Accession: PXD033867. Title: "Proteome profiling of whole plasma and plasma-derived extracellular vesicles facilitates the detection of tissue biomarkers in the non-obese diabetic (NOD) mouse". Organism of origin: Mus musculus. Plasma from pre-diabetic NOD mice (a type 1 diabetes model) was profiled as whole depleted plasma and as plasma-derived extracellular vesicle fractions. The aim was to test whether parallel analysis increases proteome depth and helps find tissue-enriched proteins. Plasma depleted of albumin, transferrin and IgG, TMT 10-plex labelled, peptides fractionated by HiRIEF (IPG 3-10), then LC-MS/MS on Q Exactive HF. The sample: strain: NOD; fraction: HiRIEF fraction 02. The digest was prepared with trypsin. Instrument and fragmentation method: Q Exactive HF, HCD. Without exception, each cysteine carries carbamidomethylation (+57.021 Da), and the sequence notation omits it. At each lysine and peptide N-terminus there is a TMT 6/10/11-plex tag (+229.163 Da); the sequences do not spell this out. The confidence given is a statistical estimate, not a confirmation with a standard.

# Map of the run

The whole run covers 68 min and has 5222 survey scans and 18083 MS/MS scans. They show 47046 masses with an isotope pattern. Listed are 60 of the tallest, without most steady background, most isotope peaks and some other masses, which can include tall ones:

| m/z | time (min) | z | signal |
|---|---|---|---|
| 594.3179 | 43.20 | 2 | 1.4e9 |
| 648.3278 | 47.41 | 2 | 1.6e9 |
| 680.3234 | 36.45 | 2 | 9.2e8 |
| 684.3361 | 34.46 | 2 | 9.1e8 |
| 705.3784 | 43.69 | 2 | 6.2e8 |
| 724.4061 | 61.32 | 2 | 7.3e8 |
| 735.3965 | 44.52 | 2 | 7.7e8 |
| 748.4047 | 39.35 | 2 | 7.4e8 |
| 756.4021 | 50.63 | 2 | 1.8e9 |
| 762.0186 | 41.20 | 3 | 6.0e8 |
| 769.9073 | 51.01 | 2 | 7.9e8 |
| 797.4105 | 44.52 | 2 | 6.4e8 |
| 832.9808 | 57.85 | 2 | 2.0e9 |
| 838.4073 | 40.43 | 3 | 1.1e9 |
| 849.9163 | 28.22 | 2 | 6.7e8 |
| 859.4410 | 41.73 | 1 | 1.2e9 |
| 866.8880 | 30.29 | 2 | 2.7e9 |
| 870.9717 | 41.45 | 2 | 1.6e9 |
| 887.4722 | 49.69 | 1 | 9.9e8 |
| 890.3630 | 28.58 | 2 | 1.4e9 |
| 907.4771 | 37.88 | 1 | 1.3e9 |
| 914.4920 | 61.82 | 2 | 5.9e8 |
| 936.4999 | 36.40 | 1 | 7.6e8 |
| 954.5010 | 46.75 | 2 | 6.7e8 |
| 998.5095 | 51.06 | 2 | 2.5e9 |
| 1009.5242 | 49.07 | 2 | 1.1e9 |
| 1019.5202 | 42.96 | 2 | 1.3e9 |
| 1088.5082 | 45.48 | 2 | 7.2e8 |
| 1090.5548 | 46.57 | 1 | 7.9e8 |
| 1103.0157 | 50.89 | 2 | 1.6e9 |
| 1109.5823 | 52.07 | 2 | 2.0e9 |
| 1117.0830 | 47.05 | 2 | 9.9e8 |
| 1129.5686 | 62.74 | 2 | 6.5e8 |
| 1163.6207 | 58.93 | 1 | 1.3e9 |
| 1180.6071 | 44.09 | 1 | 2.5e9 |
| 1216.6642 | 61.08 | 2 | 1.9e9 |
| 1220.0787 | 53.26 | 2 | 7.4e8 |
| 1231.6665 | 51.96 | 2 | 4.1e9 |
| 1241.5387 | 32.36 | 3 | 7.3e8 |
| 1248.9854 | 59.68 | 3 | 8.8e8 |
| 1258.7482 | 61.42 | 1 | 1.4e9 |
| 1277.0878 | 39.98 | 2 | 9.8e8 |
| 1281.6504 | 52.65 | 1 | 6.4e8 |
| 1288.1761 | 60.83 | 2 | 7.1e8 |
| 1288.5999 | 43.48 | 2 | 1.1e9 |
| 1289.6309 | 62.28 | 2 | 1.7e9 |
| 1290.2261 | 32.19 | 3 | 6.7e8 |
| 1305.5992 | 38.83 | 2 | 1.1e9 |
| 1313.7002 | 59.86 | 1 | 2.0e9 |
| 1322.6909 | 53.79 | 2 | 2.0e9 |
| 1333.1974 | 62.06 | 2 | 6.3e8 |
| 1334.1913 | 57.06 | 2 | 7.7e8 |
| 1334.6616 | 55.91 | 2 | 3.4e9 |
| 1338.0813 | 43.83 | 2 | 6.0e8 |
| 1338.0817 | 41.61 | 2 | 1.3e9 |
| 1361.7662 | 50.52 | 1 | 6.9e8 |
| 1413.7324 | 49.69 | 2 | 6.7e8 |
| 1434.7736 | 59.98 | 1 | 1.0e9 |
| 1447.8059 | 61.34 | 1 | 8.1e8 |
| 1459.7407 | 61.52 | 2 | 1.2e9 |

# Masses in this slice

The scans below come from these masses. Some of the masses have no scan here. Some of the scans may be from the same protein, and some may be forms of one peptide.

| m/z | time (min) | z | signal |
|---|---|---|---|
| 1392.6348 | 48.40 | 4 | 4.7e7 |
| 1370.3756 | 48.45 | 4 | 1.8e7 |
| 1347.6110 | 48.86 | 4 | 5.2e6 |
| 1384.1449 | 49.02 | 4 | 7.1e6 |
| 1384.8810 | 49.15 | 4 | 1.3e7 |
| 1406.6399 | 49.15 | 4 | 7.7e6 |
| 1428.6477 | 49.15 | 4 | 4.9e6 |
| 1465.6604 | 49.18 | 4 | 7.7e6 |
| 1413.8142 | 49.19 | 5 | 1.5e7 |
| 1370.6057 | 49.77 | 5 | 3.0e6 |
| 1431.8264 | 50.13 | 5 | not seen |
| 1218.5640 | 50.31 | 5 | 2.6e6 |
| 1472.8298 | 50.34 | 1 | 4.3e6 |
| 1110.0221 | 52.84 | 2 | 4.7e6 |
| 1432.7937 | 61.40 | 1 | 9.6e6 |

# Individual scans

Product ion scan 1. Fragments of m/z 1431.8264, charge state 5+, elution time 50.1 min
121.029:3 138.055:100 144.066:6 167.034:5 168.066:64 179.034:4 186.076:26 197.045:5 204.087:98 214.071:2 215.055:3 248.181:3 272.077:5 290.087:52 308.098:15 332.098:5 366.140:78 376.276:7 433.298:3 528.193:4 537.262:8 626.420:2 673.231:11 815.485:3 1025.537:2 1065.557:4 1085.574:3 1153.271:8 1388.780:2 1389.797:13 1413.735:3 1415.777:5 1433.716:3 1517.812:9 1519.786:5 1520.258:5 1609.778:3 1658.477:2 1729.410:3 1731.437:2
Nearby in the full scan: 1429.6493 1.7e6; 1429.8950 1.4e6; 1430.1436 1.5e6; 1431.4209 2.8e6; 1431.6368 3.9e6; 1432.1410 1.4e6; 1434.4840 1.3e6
Fragment matches: none made
Likeliest peptide: none found

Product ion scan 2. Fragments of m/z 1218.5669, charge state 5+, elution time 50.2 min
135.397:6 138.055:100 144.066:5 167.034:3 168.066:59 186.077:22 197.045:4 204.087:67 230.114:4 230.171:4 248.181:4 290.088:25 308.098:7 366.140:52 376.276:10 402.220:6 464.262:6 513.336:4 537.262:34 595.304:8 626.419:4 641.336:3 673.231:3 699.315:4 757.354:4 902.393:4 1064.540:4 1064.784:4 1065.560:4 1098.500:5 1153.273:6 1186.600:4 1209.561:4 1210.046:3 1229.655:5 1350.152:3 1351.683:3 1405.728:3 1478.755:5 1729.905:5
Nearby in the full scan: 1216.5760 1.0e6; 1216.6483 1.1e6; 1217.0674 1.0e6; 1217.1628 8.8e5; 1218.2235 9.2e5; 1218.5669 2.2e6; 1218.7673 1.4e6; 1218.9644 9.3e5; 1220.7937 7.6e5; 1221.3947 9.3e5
Fragment matches: none made
Likeliest peptide: none found

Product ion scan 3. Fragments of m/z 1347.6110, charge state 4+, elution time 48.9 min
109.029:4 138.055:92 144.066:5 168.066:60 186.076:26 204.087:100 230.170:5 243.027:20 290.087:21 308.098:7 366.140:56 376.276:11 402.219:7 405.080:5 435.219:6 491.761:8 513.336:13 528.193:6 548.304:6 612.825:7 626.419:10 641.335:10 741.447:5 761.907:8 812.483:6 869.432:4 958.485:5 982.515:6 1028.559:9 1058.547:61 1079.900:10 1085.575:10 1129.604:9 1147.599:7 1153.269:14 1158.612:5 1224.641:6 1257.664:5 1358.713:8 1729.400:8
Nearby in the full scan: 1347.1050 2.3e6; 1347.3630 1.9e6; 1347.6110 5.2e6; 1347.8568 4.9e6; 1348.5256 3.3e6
Fragment matches:
y1 +K	376.276
y2 +H	513.336
y3 +I	626.419
y4 +D	741.447
y5 +A	812.483
y7 +SE	1028.559
y8 +T	1129.604
y9 +Q	1257.664
y10 +T	1358.713
b2 +GD	402.219
b6	869.432
b6^2	435.219
b7 +I	982.515
b7^2	491.761
b8^2 +L	548.304
b9 +E	1224.641
b9^2	612.825
b10^2 +G	641.335
b12^2 +LQ	761.907
HexNAc fragment oxonium	138.055
HexNAc fragment oxonium	144.066
HexNAc-2H2O oxonium	168.066
HexNAc-H2O oxonium	186.076
HexNAc oxonium	204.087
NeuGc-H2O oxonium	290.087
NeuGc oxonium	308.098
HexHexNAc oxonium	366.140
Hex2HexNAc oxonium	528.193
Y0^3	1085.575
Y1^3	1153.269
Y1^2	1729.400
tag ion	230.170
Likeliest peptide: GDTHTQILEGLQFN(HexNAc5Hex5NeuGc1)LTQTSEADIHK (prob. 90%)

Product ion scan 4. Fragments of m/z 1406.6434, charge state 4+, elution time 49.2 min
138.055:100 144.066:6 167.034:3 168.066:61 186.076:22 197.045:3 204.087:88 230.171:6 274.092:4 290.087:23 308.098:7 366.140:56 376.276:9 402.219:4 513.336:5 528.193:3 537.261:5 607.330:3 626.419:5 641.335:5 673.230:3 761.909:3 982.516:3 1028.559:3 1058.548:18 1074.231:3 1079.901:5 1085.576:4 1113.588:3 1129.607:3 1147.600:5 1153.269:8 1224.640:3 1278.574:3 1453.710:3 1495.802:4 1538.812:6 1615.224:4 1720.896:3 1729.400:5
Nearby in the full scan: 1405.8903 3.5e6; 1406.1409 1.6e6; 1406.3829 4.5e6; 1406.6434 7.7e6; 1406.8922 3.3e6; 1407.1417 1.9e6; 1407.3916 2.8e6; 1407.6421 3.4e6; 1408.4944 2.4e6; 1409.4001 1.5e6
Fragment matches:
y1 +K	376.276
y2 +H	513.336
y3 +I	626.419
y7	1028.559
y8 +T	1129.607
b2 +GD	402.219
b7	982.516
b9 +LE	1224.640
b10^2 +G	641.335
b12^2 +LQ	761.909
HexNAc fragment oxonium	138.055
HexNAc fragment oxonium	144.066
HexNAc-2H2O oxonium	168.066
HexNAc-H2O oxonium	186.076
HexNAc oxonium	204.087
NeuAc-H2O oxonium	274.092
HexHexNAc oxonium	366.140
Hex2HexNAc oxonium	528.193
Y0^3	1085.576
Y1^3	1153.269
Y1^2	1729.400
tag ion	230.171
Likeliest peptide: GDTHTQILEGLQFNLTQTSEADIHK with an N-glycan of about 2368 Da, composition not settled, taking the precursor as the M+1 isotope peak (prob. 90%)

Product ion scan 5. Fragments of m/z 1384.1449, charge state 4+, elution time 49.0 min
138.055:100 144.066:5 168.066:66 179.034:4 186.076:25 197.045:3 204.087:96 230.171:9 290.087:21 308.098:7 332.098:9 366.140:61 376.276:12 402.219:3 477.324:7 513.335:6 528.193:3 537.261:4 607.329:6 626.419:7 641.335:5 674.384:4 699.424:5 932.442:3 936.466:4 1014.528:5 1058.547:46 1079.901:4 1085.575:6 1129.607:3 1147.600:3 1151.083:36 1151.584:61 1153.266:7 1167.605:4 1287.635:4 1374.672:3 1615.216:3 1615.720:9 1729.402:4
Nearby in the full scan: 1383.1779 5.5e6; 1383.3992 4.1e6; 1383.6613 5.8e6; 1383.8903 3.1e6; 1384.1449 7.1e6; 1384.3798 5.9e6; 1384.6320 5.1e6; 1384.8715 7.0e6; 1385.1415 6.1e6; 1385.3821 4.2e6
Fragment matches:
y1 +K	376.276
y2 +H	513.335
y3 +I	626.419
y8	1129.607
b2 +GD	402.219
b10^2	641.335
HexNAc fragment oxonium	138.055
HexNAc fragment oxonium	144.066
HexNAc-2H2O oxonium	168.066
HexNAc-H2O oxonium	186.076
HexNAc oxonium	204.087
HexHexNAc oxonium	366.140
Hex2HexNAc oxonium	528.193
Y0^3	1085.575
Y1^3	1153.266
Y1^2	1729.402
tag ion	230.171
Likeliest peptide: GDTHTQILEGLQFNLTQTSEADIHK carrying about 2279 Da of N-glycan of unsettled composition (prob. 90%)

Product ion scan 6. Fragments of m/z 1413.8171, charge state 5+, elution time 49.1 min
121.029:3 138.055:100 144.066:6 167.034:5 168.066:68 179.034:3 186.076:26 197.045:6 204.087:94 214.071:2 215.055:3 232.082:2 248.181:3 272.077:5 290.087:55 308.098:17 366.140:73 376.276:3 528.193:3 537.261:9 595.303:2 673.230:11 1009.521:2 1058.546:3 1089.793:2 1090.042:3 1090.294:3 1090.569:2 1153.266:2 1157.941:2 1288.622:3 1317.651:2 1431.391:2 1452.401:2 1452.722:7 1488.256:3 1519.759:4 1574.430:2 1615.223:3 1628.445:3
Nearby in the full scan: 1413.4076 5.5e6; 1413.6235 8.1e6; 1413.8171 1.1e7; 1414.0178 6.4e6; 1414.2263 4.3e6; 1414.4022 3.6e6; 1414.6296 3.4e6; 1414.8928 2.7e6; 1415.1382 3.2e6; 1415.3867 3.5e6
Fragment matches: none made
Likeliest peptide: unknown

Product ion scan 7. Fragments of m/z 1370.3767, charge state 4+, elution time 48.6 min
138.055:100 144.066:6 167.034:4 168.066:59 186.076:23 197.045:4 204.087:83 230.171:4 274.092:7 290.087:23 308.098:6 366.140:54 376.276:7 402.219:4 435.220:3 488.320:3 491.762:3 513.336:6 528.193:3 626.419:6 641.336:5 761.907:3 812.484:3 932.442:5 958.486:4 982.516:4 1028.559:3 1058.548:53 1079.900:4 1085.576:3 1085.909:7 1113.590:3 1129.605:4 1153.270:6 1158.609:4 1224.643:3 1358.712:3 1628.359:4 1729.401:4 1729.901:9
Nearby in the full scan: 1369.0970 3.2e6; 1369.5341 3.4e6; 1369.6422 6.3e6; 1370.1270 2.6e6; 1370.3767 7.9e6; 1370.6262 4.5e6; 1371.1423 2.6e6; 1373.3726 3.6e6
Fragment matches:
y1 +K	376.276
y2 +H	513.336
y3 +I	626.419
y5 +AD	812.484
y7 +SE	1028.559
y8 +T	1129.605
y10 +TQ	1358.712
b2 +GD	402.219
b6^2	435.220
b7 +I	982.516
b7^2	491.762
b9 +LE	1224.643
b10^2 +G	641.336
b12^2 +LQ	761.907
HexNAc fragment oxonium	138.055
HexNAc fragment oxonium	144.066
HexNAc-2H2O oxonium	168.066
HexNAc-H2O oxonium	186.076
HexNAc oxonium	204.087
HexHexNAc oxonium	366.140
Hex2HexNAc oxonium	528.193
Y0^3	1085.576
Y1^3	1153.270
Y1^2	1729.401
tag ion	230.171
Y0^3 13C	1085.909
Y1^2 13C	1729.901
Likeliest peptide: GDTHTQILEGLQFNLTQTSEADIHK, glycosylated (about 2223 Da of glycan, composition uncertain), taking the precursor as the M+1 isotope peak (prob. 90%)

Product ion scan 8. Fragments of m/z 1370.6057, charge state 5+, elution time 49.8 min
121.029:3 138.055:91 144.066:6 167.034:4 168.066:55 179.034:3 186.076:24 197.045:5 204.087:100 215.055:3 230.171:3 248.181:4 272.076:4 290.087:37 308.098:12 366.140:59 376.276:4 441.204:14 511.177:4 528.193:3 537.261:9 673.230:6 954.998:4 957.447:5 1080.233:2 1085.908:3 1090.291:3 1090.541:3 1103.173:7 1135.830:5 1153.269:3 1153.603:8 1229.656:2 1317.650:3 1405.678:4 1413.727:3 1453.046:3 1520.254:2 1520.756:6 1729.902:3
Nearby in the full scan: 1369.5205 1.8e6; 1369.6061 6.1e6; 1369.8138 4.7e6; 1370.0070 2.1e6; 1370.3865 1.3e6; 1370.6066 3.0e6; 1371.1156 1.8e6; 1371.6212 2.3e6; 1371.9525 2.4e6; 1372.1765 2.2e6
Fragment matches: none made
Likeliest peptide: no peptide assigned

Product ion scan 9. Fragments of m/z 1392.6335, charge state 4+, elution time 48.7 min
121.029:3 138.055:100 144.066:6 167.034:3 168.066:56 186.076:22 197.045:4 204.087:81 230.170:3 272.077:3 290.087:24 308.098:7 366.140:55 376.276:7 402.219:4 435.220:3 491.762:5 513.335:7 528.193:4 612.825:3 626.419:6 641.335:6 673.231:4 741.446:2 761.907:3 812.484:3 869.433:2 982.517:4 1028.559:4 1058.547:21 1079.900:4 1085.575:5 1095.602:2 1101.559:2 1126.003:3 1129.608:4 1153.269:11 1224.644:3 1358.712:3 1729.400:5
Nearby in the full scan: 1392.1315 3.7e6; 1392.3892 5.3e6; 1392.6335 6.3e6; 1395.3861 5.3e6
Fragment matches:
y1 +K	376.276
y2 +H	513.335
y3 +I	626.419
y4 +D	741.446
y5 +A	812.484
y7 +SE	1028.559
y8 +T	1129.608
y10 +TQ	1358.712
b2 +GD	402.219
b6	869.433
b6^2	435.220
b7 +I	982.517
b7^2	491.762
b8 +L	1095.602
b9 +E	1224.644
b9^2	612.825
b10^2 +G	641.335
b12^2 +LQ	761.907
HexNAc fragment oxonium	138.055
HexNAc fragment oxonium	144.066
HexNAc-2H2O oxonium	168.066
HexNAc-H2O oxonium	186.076
HexNAc oxonium	204.087
HexHexNAc oxonium	366.140
Hex2HexNAc oxonium	528.193
Y0^3	1085.575
Y1^3	1153.269
Y1^2	1729.400
tag ion	230.170
Likeliest peptide: GDTHTQILEGLQFNLTQTSEADIHK carrying about 2312 Da of N-glycan of unsettled composition, taking the precursor as the M+1 isotope peak (prob. 90%)

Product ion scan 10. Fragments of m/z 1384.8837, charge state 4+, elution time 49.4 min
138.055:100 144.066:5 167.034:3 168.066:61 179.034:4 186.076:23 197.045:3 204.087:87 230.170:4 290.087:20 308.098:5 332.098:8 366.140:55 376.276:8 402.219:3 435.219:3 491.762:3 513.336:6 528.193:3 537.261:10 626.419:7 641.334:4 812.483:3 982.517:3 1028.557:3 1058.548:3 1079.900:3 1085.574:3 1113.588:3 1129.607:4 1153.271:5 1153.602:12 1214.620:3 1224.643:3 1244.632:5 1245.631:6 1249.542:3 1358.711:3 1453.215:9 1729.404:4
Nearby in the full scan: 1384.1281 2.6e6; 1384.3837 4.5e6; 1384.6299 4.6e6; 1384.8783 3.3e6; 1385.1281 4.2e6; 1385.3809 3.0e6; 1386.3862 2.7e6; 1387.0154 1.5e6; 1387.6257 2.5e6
Fragment matches:
y1 +K	376.276
y2 +H	513.336
y3 +I	626.419
y5 +AD	812.483
y7 +SE	1028.557
y8 +T	1129.607
y10 +TQ	1358.711
b2 +GD	402.219
b6^2	435.219
b7 +I	982.517
b7^2	491.762
b9 +LE	1224.643
b10^2 +G	641.334
HexNAc fragment oxonium	138.055
HexNAc fragment oxonium	144.066
HexNAc-2H2O oxonium	168.066
HexNAc-H2O oxonium	186.076
HexNAc oxonium	204.087
HexHexNAc oxonium	366.140
Hex2HexNAc oxonium	528.193
Y0^3	1085.574
Y1^3	1153.271
Y1^2	1729.404
tag ion	230.170
Y1^3 13C	1153.602
Likeliest peptide: GDTHTQILEGLQFNLTQTSEADIHK, glycosylated (about 2280 Da of glycan, composition uncertain), taking the precursor as the M+2 isotope peak (prob. 90%)

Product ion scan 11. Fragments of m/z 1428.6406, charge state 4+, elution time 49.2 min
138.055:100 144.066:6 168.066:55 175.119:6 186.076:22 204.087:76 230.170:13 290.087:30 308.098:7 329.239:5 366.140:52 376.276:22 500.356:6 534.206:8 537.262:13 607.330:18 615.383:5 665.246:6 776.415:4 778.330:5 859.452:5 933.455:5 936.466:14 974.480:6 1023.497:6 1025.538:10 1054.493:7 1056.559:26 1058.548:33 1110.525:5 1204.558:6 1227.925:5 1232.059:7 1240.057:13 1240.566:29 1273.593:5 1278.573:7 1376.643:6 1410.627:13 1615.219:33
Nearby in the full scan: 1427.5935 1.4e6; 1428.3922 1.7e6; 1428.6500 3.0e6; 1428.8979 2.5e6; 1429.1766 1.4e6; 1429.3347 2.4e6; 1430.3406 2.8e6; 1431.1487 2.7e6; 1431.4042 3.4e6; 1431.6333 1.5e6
Fragment matches: none made
Likeliest peptide: unknown

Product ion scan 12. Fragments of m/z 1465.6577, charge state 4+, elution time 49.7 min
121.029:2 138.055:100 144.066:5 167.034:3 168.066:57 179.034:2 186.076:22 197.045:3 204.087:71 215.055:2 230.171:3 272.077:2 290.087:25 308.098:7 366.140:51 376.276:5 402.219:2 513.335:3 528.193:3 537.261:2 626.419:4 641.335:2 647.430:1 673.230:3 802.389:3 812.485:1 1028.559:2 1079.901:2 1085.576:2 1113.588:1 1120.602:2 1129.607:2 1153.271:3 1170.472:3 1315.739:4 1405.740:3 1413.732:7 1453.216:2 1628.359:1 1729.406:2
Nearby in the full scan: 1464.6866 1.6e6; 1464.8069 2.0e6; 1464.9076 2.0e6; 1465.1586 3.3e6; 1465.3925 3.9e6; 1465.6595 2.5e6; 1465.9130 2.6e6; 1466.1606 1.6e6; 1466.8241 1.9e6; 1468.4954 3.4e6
Fragment matches:
y1 +K	376.276
y2 +H	513.335
y3 +I	626.419
y5 +AD	812.485
y7 +SE	1028.559
y8 +T	1129.607
b2 +GD	402.219
b10^2	641.335
HexNAc fragment oxonium	138.055
HexNAc fragment oxonium	144.066
HexNAc-2H2O oxonium	168.066
HexNAc-H2O oxonium	186.076
HexNAc oxonium	204.087
HexHexNAc oxonium	366.140
Hex2HexNAc oxonium	528.193
Y0^3	1085.576
Y1^3	1153.271
Y1^2	1729.406
tag ion	230.171
Likeliest peptide: GDTHTQILEGLQFNLTQTSEADIHK with an N-glycan of about 2604 Da, composition not settled, taking the precursor as the M+1 isotope peak (prob. 90%)

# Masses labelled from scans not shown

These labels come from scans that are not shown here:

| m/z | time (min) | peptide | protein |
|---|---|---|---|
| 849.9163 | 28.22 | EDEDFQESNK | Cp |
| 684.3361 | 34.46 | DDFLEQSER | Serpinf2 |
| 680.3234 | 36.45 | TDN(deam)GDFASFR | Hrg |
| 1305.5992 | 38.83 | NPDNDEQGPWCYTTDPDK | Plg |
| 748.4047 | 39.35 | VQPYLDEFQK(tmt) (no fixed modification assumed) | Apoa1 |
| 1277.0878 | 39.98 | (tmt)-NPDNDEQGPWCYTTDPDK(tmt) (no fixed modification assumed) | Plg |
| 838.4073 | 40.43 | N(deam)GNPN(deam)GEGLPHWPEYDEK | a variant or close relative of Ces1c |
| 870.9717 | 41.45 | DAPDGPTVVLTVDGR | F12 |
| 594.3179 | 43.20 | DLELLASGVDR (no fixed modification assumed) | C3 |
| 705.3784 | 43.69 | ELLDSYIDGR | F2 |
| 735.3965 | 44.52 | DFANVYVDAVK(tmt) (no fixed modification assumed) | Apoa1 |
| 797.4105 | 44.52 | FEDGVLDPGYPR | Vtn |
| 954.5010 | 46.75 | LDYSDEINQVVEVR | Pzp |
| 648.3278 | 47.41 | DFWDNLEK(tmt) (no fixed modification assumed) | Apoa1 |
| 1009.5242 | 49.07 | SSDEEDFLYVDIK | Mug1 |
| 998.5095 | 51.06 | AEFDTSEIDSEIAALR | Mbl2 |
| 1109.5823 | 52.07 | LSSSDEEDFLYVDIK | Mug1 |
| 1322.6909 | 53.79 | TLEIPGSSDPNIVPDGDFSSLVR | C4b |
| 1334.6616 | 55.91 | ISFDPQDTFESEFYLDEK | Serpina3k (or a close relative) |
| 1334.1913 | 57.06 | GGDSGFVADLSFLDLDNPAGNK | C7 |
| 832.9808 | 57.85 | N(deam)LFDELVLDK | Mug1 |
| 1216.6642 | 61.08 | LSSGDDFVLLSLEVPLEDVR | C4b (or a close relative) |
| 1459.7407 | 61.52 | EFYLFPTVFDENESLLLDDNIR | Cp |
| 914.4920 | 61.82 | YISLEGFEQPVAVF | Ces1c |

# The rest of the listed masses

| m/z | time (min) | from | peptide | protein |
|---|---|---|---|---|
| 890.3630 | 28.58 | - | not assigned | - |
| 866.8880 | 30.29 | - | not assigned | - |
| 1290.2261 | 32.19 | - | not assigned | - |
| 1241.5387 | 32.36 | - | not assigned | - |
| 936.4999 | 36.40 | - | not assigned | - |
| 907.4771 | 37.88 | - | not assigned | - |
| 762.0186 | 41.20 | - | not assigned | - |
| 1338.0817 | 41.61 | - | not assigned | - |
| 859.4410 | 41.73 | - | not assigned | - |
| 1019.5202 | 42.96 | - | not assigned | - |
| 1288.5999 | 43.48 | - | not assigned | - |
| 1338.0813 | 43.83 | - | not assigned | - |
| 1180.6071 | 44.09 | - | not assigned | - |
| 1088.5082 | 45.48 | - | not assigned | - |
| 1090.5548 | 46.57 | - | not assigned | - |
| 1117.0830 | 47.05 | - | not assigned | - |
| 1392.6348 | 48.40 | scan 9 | GDTHTQILEGLQFNLTQTSEADIHK, glycosylated (about 2312 Da of glycan, composition uncertain), taking the precursor as the M+1 isotope peak | Serpina1b (or a close relative) |
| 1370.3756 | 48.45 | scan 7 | GDTHTQILEGLQFNLTQTSEADIHK carrying about 2223 Da of N-glycan of unsettled composition, taking the precursor as the M+1 isotope peak | Serpina1b (or a close relative) |
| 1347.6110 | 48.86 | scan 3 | GDTHTQILEGLQFN(HexNAc5Hex5NeuGc1)LTQTSEADIHK | Serpina1b (or a close relative) |
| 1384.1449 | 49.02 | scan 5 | GDTHTQILEGLQFNLTQTSEADIHK with an N-glycan of about 2279 Da, composition not settled | Serpina1b (or a close relative) |
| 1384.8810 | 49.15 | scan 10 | GDTHTQILEGLQFNLTQTSEADIHK carrying about 2280 Da of N-glycan of unsettled composition, taking the precursor as the M+2 isotope peak | Serpina1b (or a close relative) |
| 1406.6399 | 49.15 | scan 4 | GDTHTQILEGLQFNLTQTSEADIHK plus an N-glycan near 2368 Da; its composition is open, taking the precursor as the M+1 isotope peak | Serpina1b (or a close relative) |
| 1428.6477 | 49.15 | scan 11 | not assigned | - |
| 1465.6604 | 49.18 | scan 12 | GDTHTQILEGLQFNLTQTSEADIHK plus an N-glycan near 2604 Da; its composition is open, taking the precursor as the M+1 isotope peak | Serpina1b (or a close relative) |
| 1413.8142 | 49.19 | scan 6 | not assigned | - |
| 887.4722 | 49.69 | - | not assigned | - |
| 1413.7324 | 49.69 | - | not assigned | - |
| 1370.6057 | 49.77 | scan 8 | not assigned | - |
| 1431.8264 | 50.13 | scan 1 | not assigned | - |
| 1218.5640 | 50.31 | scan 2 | not assigned | - |
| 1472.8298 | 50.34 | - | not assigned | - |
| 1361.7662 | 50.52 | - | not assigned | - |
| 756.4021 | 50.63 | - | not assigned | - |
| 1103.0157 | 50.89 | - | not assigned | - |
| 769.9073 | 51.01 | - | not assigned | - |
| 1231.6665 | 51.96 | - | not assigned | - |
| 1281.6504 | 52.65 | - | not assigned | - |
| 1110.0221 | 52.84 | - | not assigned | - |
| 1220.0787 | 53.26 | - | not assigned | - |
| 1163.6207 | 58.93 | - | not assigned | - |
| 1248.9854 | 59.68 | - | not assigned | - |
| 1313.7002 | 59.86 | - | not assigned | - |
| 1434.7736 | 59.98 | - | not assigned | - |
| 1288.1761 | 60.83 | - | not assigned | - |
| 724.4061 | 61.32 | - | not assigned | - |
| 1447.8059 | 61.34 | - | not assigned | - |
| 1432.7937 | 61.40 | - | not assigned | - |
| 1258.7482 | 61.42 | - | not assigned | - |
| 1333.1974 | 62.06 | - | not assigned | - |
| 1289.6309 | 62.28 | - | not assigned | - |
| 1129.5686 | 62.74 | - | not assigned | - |